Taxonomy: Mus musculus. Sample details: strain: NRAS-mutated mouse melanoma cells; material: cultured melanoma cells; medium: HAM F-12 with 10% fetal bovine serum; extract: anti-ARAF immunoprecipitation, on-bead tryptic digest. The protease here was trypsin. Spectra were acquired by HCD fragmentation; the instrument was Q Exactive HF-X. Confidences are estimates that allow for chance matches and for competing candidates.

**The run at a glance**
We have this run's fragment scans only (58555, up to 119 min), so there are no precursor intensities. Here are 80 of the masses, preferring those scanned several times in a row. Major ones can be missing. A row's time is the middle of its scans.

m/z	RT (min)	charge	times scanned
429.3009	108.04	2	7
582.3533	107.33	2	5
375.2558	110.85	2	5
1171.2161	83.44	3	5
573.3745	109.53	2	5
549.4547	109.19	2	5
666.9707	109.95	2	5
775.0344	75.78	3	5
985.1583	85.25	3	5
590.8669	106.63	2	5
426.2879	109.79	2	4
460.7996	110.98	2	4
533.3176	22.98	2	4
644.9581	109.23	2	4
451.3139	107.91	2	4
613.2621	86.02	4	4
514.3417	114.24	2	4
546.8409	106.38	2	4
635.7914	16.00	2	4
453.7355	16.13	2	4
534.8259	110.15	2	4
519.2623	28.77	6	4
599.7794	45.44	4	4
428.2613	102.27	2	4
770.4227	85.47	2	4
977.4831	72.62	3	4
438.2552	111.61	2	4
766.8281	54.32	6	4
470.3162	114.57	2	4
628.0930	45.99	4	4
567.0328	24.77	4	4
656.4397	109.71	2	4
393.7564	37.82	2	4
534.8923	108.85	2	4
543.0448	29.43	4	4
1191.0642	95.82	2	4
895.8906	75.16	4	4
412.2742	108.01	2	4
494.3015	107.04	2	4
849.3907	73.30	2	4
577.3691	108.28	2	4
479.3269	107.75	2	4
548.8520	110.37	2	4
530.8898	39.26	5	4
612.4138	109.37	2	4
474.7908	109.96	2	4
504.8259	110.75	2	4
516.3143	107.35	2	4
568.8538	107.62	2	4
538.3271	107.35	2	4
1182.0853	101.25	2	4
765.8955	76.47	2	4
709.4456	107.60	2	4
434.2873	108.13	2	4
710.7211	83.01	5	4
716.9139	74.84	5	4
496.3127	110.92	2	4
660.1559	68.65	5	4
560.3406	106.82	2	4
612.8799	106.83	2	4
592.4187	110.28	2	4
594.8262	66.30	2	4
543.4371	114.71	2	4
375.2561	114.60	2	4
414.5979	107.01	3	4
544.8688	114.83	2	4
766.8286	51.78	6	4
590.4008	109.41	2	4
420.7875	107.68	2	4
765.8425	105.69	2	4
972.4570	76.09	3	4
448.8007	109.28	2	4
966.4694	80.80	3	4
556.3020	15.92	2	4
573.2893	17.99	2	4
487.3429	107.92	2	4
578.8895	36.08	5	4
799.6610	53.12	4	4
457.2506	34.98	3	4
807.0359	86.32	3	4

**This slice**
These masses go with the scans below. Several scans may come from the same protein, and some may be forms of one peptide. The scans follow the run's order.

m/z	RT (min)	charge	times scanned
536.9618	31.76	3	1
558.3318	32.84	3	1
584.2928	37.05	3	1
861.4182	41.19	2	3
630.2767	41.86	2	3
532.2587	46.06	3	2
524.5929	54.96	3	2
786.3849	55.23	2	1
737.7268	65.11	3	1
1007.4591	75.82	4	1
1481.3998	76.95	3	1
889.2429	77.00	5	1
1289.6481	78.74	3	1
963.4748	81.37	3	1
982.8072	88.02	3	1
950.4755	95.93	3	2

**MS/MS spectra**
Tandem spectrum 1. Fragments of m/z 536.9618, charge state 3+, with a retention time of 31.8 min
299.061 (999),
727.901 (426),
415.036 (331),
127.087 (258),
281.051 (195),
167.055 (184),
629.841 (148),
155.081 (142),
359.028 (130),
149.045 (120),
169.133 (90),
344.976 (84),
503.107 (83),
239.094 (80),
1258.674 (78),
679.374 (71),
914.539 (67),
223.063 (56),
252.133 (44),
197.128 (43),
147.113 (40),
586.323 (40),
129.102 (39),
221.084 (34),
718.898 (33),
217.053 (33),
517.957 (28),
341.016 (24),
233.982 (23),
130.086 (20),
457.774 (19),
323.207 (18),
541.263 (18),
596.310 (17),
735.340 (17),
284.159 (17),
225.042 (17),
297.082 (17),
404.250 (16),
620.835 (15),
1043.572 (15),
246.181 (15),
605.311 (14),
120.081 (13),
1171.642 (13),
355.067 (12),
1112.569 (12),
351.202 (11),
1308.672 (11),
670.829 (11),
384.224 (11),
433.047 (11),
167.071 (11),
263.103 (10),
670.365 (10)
Potential peptides: {"GPPVSGAEPSRAVGTVK": "almost certain, 99%"}
Matched peaks: y1 (147.113); y2 (246.181); y4 (404.250); y9 (914.539); y9++ (457.774); y12 (1171.642); y12++ (586.323); y13 (1258.674); y13++ (629.841); y14++ (679.374); y15++ (727.901); y16+++ (517.957); b2 (155.081); b3 (252.133); b4 (351.202); y1-H2O (129.102); y1-NH3 (130.086); y13-H2O++ (620.835); y14-H2O++ (670.365); y15-H2O++ (718.898); a2 (127.087); a4 (323.207); internal PVS (284.159); internal PVSGAE (541.263)

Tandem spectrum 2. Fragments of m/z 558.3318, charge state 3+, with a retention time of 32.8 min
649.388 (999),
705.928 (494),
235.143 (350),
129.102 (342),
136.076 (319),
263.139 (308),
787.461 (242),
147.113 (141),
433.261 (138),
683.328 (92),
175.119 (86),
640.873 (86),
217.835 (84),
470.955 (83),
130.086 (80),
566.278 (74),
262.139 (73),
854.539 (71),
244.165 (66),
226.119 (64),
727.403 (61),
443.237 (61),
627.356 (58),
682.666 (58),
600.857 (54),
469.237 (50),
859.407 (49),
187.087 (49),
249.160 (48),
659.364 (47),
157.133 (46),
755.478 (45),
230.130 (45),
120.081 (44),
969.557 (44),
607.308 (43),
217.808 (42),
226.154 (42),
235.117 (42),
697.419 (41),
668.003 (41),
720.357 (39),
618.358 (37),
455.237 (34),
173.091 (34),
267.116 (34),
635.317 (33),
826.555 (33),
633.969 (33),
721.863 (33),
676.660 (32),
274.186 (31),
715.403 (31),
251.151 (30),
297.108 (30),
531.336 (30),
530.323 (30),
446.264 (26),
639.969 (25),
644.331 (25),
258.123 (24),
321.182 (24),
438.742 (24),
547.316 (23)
Potential peptides: {"VYLPNKQRTVVTVR": "almost certain, 99%"}
Matched peaks: y1 (175.119); y2 (274.186); y10++ (600.857); y11++ (649.388); y11+++ (433.261); y12++ (705.928); y12+++ (470.955); y13++ (787.461); b2 (263.139); b6 (715.403); y12-NH3++ (697.419); b11-H2O++ (640.873); a2 (235.143); imm(Y) (136.076)

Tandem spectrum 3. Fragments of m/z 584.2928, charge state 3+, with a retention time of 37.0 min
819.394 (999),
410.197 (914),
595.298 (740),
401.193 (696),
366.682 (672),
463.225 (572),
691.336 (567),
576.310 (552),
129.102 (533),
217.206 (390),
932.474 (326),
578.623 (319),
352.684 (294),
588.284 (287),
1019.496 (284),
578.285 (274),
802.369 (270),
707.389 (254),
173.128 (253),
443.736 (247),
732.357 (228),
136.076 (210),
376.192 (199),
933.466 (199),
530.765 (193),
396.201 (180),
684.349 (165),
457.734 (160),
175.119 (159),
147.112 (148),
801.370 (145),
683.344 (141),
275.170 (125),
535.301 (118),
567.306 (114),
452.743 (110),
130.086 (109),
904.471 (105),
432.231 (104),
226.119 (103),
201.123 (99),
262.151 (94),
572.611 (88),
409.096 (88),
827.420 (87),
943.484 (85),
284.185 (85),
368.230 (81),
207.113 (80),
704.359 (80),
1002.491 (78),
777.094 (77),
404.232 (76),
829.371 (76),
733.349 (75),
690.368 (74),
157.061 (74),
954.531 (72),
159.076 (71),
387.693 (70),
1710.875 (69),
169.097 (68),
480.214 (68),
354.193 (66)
Potential peptides: {"RQFYHSIQDLSGGSR": "almost certain, 99%"}
Matched peaks: y1 (175.119); y2 (262.151); y4 (376.192); y5 (463.225); y6 (576.310); y7 (691.336); y10 (1019.496); b3 (432.231); b4 (595.298); b5 (732.357); b5++ (366.682); b6 (819.394); b6++ (410.197); b7 (932.474); b8++ (530.765); b9++ (588.284); y10-NH3 (1002.491); b6-H2O (801.370); b6-NH3 (802.369); b6-H2O++ (401.193); b7-H2O++ (457.734); a4 (567.306); a5 (704.359); precursor-H2O+++ (578.285); precursor-NH3+++ (578.623); internal SI-CO (173.128); internal SI (201.123); imm(Y) (136.076)

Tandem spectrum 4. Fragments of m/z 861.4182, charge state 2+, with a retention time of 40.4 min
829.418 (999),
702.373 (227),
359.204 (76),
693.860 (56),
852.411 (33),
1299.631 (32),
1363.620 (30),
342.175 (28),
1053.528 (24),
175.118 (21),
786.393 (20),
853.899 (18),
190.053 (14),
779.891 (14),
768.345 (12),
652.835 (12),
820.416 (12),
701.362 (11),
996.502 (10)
Potential peptides: {"[+42.0106]-M[+15.9949]EPPRGPPVSGAEPSR": "highly likely, 90%"}
Matched peaks: y1 (175.118); y3 (359.204); y10 (996.502); y11 (1053.528); y14++ (702.373); b1 (190.053); b13 (1363.620); y3-NH3 (342.175); y14-NH3++ (693.860); b13-CH4SO (1299.631); precursor-CH4SO++ (829.418); precursor-H2O++ (852.411)

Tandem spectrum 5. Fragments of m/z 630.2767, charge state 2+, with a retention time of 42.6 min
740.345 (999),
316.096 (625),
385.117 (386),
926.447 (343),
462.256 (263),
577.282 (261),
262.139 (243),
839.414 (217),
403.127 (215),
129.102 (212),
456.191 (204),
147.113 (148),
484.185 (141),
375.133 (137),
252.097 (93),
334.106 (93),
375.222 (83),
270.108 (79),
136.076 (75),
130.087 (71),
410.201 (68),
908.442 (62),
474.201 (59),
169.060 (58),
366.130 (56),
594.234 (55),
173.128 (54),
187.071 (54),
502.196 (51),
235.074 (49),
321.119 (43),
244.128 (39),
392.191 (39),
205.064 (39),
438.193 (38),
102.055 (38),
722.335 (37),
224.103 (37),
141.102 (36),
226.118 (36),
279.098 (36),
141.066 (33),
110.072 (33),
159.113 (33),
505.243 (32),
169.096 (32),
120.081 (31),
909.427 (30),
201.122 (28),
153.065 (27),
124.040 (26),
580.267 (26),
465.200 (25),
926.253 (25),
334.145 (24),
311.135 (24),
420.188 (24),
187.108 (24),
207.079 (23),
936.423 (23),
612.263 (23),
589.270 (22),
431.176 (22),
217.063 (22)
Potential peptides: {"EGM[+15.9949]SVYDSLDK": "almost certain, 99%"}
Matched peaks: y1 (147.113); y2 (262.139); y3 (375.222); y4 (462.256); y5 (577.282); y6 (740.345); y7 (839.414); y8 (926.447); b2 (187.071); b3 (334.106); y1-H2O (129.102); y1-NH3 (130.087); y2-H2O (244.128); y6-H2O (722.335); y8-H2O (908.442); y8-NH3 (909.427); b2-H2O (169.060); b3-CH4SO (270.108); b3-H2O (316.096); b4-H2O (403.127); b5-H2O (502.196); a1 (102.055); internal SV-CO (159.113); internal SV-H2O (169.096); internal SL-CO (173.128); internal SV (187.108); internal SL (201.122); internal GM[+15.9949] (205.064); internal M[+15.9949]S-CO (207.079); internal M[+15.9949]S-H2O (217.063); internal M[+15.9949]S (235.074); internal YD (279.098); internal M[+15.9949]SV (334.145); internal YDS (366.130); internal DSLD (431.176); internal SVYD (465.200); imm(Y) (136.076)

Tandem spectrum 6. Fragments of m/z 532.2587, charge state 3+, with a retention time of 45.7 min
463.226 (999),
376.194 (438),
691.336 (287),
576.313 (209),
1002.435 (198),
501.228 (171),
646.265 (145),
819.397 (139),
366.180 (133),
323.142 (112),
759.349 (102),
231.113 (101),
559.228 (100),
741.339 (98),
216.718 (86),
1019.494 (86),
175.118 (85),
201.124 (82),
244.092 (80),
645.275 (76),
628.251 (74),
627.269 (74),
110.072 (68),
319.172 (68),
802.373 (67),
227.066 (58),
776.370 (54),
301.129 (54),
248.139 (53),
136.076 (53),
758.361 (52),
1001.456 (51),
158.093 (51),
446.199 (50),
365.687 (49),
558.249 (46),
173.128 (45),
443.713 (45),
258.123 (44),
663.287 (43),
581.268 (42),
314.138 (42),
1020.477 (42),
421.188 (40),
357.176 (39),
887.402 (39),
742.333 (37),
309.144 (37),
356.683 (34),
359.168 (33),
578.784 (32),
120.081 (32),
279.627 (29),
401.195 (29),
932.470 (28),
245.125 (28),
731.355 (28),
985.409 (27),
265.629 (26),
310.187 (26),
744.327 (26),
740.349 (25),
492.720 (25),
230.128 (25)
Relative to scan 3, this peptide measures about 156.10 Da lighter. Shared peaks include scan 3's y1, y4, y5, y6 and y7. Shifted by that mass: scan 3's b6 to 663.287 (b5 here), b7 to 776.370 (b6 here).
Potential peptides: {"QFYHSIQDLSGGSR": "almost certain, 99%"}
Matched peaks: y1 (175.118); y3 (319.172); y4 (376.194); y5 (463.226); y6 (576.313); y7 (691.336); y8 (819.397); y9 (932.470); y11++ (578.784); b5 (663.287); b6 (776.370); y1-NH3 (158.093); y2-NH3 (245.125); y4-NH3 (359.168); y5-NH3 (446.199); y8-NH3 (802.373); y8-H2O++ (401.195); b2-H2O (258.123); b3-H2O (421.188); b4-H2O (558.249); b4-NH3 (559.228); b4-H2O++ (279.627); b5-H2O (645.275); b5-NH3 (646.265); b5-H2O++ (323.142); b6-H2O (758.361); b6-NH3 (759.349); b7-NH3 (887.402); b7-H2O++ (443.713); b8-H2O (1001.456); b8-NH3 (1002.435); b8-H2O++ (501.228); a2 (248.139); internal SI-CO (173.128); internal SI (201.124); internal QD (244.092); internal YH (301.129); internal IQD (357.176); imm(H) (110.072); imm(F) (120.081); imm(Y) (136.076)

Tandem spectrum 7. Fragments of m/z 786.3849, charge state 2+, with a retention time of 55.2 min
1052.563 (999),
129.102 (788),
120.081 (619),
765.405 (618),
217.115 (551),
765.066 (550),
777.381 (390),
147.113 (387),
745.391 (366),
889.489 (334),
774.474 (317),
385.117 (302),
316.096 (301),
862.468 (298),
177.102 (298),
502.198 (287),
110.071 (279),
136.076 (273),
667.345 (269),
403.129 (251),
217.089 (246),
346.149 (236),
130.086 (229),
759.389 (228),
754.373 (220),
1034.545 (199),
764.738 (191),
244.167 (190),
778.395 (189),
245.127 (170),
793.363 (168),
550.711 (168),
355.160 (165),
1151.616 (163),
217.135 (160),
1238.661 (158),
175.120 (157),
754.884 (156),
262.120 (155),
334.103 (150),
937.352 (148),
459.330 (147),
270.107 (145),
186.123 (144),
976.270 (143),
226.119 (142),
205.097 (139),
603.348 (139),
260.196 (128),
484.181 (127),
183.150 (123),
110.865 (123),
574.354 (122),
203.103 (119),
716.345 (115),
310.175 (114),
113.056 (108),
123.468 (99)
Relative to scan 5, this peptide measures about 312.22 Da heavier. Recurring here: that scan's b3 and y1. Moved by the same mass: scan 5's y2 to 574.354 (y5 here), y4 to 774.474 (y7 here), y5 to 889.489 (y8 here), y6 to 1052.563 (y9 here), y7 to 1151.616 (y10 here).
Potential peptides: {"EGM[+15.9949]SVYDSLDKALK": "almost certain, 99%"}
Matched peaks: y1 (147.113); y2 (260.196); y4 (459.330); y5 (574.354); y7 (774.474); y8 (889.489); y9 (1052.563); y10 (1151.616); y11 (1238.661); b3 (334.103); y1-H2O (129.102); y1-NH3 (130.086); y9-H2O (1034.545); b3-CH4SO (270.107); b3-H2O (316.096); b4-H2O (403.129); b5-H2O (502.198); precursor-H2O++ (777.381); imm(Y) (136.076)

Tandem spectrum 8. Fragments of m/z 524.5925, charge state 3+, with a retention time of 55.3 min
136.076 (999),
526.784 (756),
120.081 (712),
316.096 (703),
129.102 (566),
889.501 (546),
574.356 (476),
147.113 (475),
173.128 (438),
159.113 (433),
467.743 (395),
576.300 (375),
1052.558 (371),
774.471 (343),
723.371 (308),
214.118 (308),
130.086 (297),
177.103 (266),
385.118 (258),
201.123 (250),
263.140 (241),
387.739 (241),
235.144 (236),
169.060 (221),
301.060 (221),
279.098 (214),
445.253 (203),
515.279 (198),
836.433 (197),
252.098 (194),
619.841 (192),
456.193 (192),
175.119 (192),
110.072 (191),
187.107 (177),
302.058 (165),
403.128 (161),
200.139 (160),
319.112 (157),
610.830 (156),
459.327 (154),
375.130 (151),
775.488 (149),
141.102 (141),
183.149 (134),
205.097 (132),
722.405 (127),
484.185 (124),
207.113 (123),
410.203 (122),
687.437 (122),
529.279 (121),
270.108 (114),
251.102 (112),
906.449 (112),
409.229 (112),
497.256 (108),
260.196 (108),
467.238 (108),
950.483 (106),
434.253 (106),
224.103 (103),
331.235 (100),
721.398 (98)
The same neutral mass as scan 7, at another charge and at about the same time. Recurring here: that scan's y1, y2, y4, y5, y7, y8 and y9.
Potential peptides: {"EGM[+15.9949]SVYDSLDKALK": "almost certain, 99%"}
Matched peaks: y1 (147.113); y2 (260.196); y3 (331.235); y4 (459.327); y5 (574.356); y6 (687.437); y7 (774.471); y7++ (387.739); y8 (889.501); y8++ (445.253); y9 (1052.558); y9++ (526.784); y1-H2O (129.102); y1-NH3 (130.086); y11-H2O++ (610.830); b2-H2O (169.060); b3-CH4SO (270.108); b3-H2O (316.096); b4-H2O (403.128); internal SV-CO (159.113); internal SL-CO (173.128); internal SV (187.107); internal KA (200.139); internal SL (201.123); internal VY-CO (235.144); internal YD-CO (251.102); internal VY (263.140); internal YD (279.098); imm(Y) (136.076)

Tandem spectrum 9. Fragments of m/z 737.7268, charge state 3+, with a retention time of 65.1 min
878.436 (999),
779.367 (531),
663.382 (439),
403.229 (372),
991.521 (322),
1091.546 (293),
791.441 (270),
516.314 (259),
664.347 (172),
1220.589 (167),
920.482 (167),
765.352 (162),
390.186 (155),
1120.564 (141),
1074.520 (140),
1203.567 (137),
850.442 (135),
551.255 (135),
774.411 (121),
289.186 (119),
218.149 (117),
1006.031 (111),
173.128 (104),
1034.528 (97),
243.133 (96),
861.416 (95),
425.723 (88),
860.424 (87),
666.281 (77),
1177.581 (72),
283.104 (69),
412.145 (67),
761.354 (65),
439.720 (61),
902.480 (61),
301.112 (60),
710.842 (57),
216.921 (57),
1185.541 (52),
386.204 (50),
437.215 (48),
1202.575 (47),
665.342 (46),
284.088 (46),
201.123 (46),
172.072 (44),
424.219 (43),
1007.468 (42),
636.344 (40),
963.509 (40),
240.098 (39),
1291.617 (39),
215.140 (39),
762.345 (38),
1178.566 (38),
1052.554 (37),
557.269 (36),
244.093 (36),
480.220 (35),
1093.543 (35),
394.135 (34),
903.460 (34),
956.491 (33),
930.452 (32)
Potential peptides: {"TVVTVREGMSVYDSLDKALK": "about even, 60%"}
Matched peaks: y9 (1052.554); y17++ (956.491); y18++ (1006.031); b2 (201.123); b13-NH3++ (710.842); a2 (173.128)
Probably co-isolated: LGEHNIDVLEGNEQFINAAK (3+), giving y2 (218.149); y3 (289.186); y4 (403.229); b4 (437.215); y5 (516.314); b5 (551.255); y6 (663.382); b7 (779.367); y7 (791.441); b8 (878.436); y8 (920.482); b9 (991.521); y9 (1034.528); y10 (1091.546); b10 (1120.564); b11 (1177.581); y11 (1220.589)

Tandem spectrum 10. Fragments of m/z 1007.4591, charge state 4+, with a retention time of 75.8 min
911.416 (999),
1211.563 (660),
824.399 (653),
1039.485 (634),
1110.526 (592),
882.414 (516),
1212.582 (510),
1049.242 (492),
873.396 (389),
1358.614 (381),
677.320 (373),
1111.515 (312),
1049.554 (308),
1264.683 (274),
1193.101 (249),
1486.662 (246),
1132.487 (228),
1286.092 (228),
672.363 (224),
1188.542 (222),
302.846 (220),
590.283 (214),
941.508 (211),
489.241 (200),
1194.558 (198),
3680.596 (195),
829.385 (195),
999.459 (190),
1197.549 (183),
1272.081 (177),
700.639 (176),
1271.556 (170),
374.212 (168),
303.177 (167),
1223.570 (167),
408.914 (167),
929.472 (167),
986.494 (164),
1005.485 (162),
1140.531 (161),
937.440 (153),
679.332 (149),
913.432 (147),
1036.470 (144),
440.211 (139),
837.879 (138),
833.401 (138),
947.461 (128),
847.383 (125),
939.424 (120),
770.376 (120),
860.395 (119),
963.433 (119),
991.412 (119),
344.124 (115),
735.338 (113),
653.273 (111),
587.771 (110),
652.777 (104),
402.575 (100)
Potential peptides: {"IRSTST[+79.9663]PNVHMVSTTAPMDSSLM[+15.9949]QFTAQSFSTDAAGR": "less likely, 30%", "IRSTS[+79.9663]TPNVHMVSTTAPMDSSLM[+15.9949]QFTAQSFSTDAAGR": "less likely, 20%", "IRS[+79.9663]TSTPNVHMVSTTAPMDSSLM[+15.9949]QFTAQSFSTDAAGR": "less likely, 20%", "IRST[+79.9663]STPNVHMVSTTAPMDSSLM[+15.9949]QFTAQSFSTDAAGR": "less likely, 5%"}
Matched peaks under the best match: y3 (303.177); y4 (374.212); y5 (489.241); y6 (590.283); y7 (677.320); y8 (824.399); y9 (911.416); y10 (1039.485); y11 (1110.526); y12 (1211.563); y13 (1358.614); y21++ (1132.487); b9 (1036.470); b16++ (882.414); b22++ (1197.549); b25+++ (939.424); y12-NH3 (1194.558); y14-NH3++ (735.338); b15-H2O++ (837.879); b16-H2O++ (873.396); b18-H3PO4++ (947.461); b22-H2O++ (1188.542); b24-H3PO4++ (1286.092); internal PMD (344.124)

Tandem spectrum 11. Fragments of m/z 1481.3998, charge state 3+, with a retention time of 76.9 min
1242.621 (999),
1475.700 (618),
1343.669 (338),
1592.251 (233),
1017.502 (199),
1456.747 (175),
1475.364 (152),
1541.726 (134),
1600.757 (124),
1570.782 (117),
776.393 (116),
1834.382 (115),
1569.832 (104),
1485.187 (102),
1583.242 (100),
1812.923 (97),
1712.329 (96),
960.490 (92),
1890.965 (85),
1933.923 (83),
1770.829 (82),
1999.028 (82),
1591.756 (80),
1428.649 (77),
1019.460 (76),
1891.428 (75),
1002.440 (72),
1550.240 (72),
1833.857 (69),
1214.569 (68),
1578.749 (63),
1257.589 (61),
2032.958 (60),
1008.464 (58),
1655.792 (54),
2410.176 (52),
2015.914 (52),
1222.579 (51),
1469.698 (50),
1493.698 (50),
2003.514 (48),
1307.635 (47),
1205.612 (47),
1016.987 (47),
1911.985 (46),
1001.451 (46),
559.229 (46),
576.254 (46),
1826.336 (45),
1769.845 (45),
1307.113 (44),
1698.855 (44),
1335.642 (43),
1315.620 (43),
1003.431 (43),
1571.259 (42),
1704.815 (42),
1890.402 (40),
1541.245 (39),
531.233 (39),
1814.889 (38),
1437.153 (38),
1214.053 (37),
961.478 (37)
Potential peptides: {"QFYHSIQDLSGGSRQQEAPSNLSVNELLTPQGPSPFTQQR": "highly likely, 90%"}
Matched peaks: y6 (776.393); y8 (960.490); y9 (1017.502); y11 (1242.621); y12 (1343.669); y13 (1456.747); y14 (1569.832); y15 (1698.855); y16 (1812.923); y17 (1911.985); y18 (1999.028); y22++ (1205.612); y31++ (1655.792); y33++ (1769.845); b4 (576.254); b8 (1019.460); b15 (1704.815); b18 (2032.958); b18++ (1016.987); b22++ (1222.579); b24++ (1315.620); b26++ (1437.153); b27++ (1493.698); b28++ (1550.240); b29++ (1600.757); b34++ (1833.857); b4-NH3 (559.229); b8-H2O (1001.451); b8-NH3 (1002.440); b16-H2O (1814.889); b18-NH3 (2015.914); b18-NH3++ (1008.464); b22-NH3++ (1214.053); b23-NH3++ (1257.589); b24-NH3++ (1307.113); b26-NH3++ (1428.649); b27-NH3++ (1485.187); b28-H2O++ (1541.245); b28-NH3++ (1541.726); b29-H2O++ (1591.756); b29-NH3++ (1592.251); precursor-H2O+++ (1475.364); precursor-NH3+++ (1475.700)

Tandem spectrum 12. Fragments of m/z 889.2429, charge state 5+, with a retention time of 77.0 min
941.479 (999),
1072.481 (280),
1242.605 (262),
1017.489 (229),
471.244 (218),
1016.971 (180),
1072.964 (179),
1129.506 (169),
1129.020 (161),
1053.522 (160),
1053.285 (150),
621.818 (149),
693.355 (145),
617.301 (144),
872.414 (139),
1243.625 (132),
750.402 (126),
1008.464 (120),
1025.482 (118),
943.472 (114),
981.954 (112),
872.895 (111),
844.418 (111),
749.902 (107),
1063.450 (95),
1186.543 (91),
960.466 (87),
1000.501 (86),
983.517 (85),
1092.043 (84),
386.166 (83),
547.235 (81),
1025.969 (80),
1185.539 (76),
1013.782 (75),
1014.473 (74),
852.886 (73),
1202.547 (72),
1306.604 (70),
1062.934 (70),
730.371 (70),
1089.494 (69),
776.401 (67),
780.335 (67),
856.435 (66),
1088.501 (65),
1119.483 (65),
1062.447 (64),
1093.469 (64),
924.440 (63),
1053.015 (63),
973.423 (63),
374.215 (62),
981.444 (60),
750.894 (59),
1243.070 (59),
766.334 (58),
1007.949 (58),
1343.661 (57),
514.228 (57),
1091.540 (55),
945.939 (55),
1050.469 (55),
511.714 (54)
Same neutral mass as scan 11, in a different charge state and at about the same time. Shared peaks include scan 11's b18++, y6, y9, y11 and y12.
Potential peptides: {"QFYHSIQDLSGGSRQQEAPSNLSVNELLTPQGPSPFTQQR": "about even, 60%"}
Matched peaks: y6 (776.401); y8 (960.466); y9 (1017.489); y11 (1242.605); y11++ (621.818); y12 (1343.661); b15++ (852.886); b17++ (981.444); b18++ (1016.971); b23+++ (844.418); y8-NH3 (943.472); y9-NH3 (1000.501); b10-NH3 (1202.547); b18-H2O++ (1007.949); b18-NH3++ (1008.464); b24-H2O++ (1306.604); b17++ iso1 (981.954)

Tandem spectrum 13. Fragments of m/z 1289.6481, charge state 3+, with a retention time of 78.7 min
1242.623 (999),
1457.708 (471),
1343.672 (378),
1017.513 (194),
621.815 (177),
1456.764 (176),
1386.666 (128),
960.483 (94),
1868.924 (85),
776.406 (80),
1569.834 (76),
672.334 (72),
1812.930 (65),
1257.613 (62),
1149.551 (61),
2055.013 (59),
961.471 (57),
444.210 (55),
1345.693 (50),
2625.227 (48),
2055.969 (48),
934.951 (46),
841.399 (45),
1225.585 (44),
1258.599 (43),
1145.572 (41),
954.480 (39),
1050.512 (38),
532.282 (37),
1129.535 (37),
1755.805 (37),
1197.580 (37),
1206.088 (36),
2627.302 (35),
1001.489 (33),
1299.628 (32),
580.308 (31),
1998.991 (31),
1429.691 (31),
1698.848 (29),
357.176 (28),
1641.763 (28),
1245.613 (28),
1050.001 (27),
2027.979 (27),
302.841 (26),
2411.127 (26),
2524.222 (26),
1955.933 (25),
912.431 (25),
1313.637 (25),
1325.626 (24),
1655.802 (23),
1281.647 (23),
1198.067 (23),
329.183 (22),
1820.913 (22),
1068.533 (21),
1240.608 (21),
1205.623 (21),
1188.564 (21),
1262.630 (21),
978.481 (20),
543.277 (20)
Relative to scan 11, this peptide measures about 575.26 Da lighter. The peaks in common include that scan's y12, y13, y14, y15, y16, y18, y22++ and y31++. Shifted by that mass, divided by the ion's charge: scan 11's b8 to 444.210 (b4 here), b18 to 1457.708 (b14 here), b22++ to 934.951 (b18++ here), b26++ to 1149.551 (b22++ here), b27++ to 1206.088 (b23++ here).
Potential peptides: {"SIQDLSGGSRQQEAPSNLSVNELLTPQGPSPFTQQR": "almost certain, 99%"}
Matched peaks: y4 (532.282); y6 (776.406); y8 (960.483); y9 (1017.513); y10 (1145.572); y11 (1242.623); y11++ (621.815); y12 (1343.672); y12++ (672.334); y13 (1456.764); y14 (1569.834); y15 (1698.848); y16 (1812.930); y18 (1998.991); y22++ (1205.623); y31++ (1655.802); b3 (329.183); b4 (444.210); b10 (1001.489); b12 (1257.613); b13 (1386.666); b14 (1457.708); b16 (1641.763); b17 (1755.805); b18 (1868.924); b18++ (934.951); b19 (1955.933); b19++ (978.481); b20 (2055.013); b22++ (1149.551); b23++ (1206.088); b24 (2524.222); b24++ (1262.630); y11-NH3 (1225.585); b12-NH3 (1240.608); b23-NH3++ (1197.580); internal IQD (357.176)

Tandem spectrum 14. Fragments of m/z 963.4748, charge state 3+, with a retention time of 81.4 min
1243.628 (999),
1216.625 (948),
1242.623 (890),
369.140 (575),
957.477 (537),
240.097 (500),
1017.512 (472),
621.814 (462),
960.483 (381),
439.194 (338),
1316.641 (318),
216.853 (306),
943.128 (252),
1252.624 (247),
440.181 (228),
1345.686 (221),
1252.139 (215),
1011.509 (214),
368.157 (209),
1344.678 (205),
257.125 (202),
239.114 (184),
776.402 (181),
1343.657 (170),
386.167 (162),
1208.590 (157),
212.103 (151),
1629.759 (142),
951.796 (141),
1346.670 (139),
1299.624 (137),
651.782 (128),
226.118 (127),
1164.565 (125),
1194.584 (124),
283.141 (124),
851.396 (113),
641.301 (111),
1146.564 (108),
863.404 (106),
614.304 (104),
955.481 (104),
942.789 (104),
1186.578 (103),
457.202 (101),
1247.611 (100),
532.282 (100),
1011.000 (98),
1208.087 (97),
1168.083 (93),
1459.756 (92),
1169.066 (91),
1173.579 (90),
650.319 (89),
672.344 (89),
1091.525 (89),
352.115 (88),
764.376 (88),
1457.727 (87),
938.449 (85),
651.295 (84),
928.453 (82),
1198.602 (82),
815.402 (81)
Potential peptides: {"QQEAPSNLSVNELLTPQGPSPFTQQR and a sodium ion in place of a proton (+21.982 Da), position not fixed by the fragments": "about even, 40%"}
Matched peaks: y4 (532.282); y6 (776.402); y8 (960.483); y9 (1017.512); y11 (1242.623); y11++ (621.814); y12 (1343.657); y12++ (672.344); y18++ (1011.000); y21++ (1168.083); y22++ (1216.625); y23++ (1252.139); y24++ (1316.641); b2 (257.125); b3 (386.167); b4 (457.202); b6 (641.301); y22-NH3++ (1208.087); y23-NH3++ (1243.628); b2-H2O (239.114); b2-NH3 (240.097); b3-H2O (368.157); b3-NH3 (369.140); b4-H2O (439.194); b4-NH3 (440.181); b8-NH3 (851.396); b15-NH3 (1629.759); precursor-H2O+++ (957.477); internal PQ (226.118); internal PQG (283.141); y18++ iso1 (1011.509); y22-NH3++ iso1 (1208.590)

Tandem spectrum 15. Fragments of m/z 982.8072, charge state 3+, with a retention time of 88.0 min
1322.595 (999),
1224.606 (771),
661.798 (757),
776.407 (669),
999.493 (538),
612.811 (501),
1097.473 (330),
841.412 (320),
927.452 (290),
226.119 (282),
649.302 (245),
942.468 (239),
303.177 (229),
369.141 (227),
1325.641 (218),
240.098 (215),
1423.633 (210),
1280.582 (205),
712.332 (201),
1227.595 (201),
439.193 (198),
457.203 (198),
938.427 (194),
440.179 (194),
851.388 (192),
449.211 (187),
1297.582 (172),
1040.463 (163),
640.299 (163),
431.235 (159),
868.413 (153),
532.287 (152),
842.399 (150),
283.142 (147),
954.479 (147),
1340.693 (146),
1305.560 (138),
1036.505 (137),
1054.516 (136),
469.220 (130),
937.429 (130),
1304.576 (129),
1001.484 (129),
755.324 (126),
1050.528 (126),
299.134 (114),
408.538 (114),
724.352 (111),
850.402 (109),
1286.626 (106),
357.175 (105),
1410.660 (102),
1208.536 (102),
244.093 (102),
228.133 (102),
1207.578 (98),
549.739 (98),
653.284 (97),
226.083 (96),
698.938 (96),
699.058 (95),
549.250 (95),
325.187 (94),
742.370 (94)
Potential peptides: {"QQEAPSNLSVNELLTPQGPS[+79.9663]PFTQQR": "almost certain, 98%"}
Matched peaks: y2 (303.177); y3 (431.235); y4 (532.287); y6 (776.407); y8 (1040.463); y9 (1097.473); y9++ (549.250); y11 (1322.595); y11++ (661.798); y12 (1423.633); y12++ (712.332); b4 (457.203); b7 (755.324); b8 (868.413); b10 (1054.516); b12 (1297.582); b13 (1410.660); y8-H3PO4 (942.468); y9-H3PO4 (999.493); y11-H3PO4 (1224.606); y11-H2O (1304.576); y11-NH3 (1305.560); y11-H3PO4++ (612.811); y11-NH3++ (653.284); y12-H3PO4 (1325.641); b2-NH3 (240.098); b3-NH3 (369.141); b4-H2O (439.193); b4-NH3 (440.179); b8-H2O (850.402); b8-NH3 (851.388); b9-H2O (937.429); b9-NH3 (938.427); b10-H2O (1036.505); b12-NH3 (1280.582); internal NE-H2O (226.083); internal PQ (226.119); internal NL (228.133); internal NE (244.093); internal PQG (283.142); internal PSN (299.134); internal NEL (357.175)

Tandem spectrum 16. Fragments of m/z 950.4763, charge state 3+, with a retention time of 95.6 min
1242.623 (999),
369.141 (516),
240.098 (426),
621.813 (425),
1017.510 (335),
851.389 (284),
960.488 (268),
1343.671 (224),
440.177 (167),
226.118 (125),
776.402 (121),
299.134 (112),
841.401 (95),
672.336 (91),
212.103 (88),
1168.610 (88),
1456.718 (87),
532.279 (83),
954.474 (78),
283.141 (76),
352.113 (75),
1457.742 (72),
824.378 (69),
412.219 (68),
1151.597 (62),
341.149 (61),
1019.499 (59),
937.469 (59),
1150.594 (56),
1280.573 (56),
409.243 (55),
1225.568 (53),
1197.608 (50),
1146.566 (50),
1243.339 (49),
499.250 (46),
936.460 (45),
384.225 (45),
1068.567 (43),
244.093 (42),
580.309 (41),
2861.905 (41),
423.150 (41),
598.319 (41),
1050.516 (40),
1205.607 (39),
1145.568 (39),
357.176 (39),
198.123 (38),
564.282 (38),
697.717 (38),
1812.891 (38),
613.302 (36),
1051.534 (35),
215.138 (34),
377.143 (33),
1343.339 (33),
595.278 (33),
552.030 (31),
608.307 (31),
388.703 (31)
Against scan 13, the neutral mass is about 1017.52 Da lighter. Recurring here: scan 13's y8, y9, y10, y11, y11++, y12, y12++ and y22++. Shifted by that mass: that scan's b12 to 240.098 (b2 here), b13 to 369.141 (b3 here), b18 to 851.389 (b8 here).
Potential peptides: {"[-17.0265]-QQEAPSNLSVNELLTPQGPSPFTQQR": "almost certain, 99%"}
Matched peaks: y4 (532.279); y6 (776.402); y6++ (388.703); y8 (960.488); y9 (1017.510); y10 (1145.568); y11 (1242.623); y11++ (621.813); y12 (1343.671); y12++ (672.336); y22++ (1205.607); b2 (240.098); b3 (369.141); b4 (440.177); b8 (851.389); b12 (1280.573); y10-H2O++ (564.282); y11-NH3++ (613.302); b3-NH3 (352.113); b4-NH3 (423.150); a2 (212.103); a3 (341.149); internal PQ-CO (198.123); internal LT (215.138); internal PQ (226.118); internal NE (244.093); internal PQG (283.141); internal PSN (299.134); internal NEL (357.176); internal PSNL (412.219); internal PSNLS (499.250); internal PSNLSV (598.319); y10 iso1 (1146.566)

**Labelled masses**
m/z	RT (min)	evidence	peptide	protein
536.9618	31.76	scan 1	GPPVSGAEPSRAVGTVK	Araf
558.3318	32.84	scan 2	VYLPNKQRTVVTVR	Araf
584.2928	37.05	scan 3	RQFYHSIQDLSGGSR	Araf
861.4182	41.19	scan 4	[+42.0106]-M[+15.9949]EPPRGPPVSGAEPSR	Araf
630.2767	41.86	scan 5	EGM[+15.9949]SVYDSLDK	Araf
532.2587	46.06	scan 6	QFYHSIQDLSGGSR	Araf
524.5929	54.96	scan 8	EGM[+15.9949]SVYDSLDKALK	Araf
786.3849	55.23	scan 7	EGM[+15.9949]SVYDSLDKALK	Araf
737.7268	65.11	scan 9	TVVTVREGMSVYDSLDKALK (uncertain)	Araf, if the peptide is right
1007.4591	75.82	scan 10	IRSTST[+79.9663]PNVHMVSTTAPMDSSLM[+15.9949]QFTAQSFSTDAAGR (only a guess)	Araf, if the peptide is right
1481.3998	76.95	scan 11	QFYHSIQDLSGGSRQQEAPSNLSVNELLTPQGPSPFTQQR	Araf
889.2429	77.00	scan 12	QFYHSIQDLSGGSRQQEAPSNLSVNELLTPQGPSPFTQQR (uncertain)	Araf, if the peptide is right
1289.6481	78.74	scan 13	SIQDLSGGSRQQEAPSNLSVNELLTPQGPSPFTQQR	Araf
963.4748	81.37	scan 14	QQEAPSNLSVNELLTPQGPSPFTQQR, carrying a sodium ion in place of a proton (+21.982 Da) at an undetermined site (only a guess)	Araf, if the peptide is right
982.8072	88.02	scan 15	QQEAPSNLSVNELLTPQGPS[+79.9663]PFTQQR	Araf
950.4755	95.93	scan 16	[-17.0265]-QQEAPSNLSVNELLTPQGPSPFTQQR	Araf

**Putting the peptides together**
- Scans 1, 2, 3, 4, 5, 6, 7, 8, 11, 13, 15 and 16: 10 peptides of Serine/threonine-protein kinase A-Raf (Araf, P04627). These scans cover residues 1-50 and 152-192 of its 604 residues. Scans 9, 10, 12 and 14 may belong here too.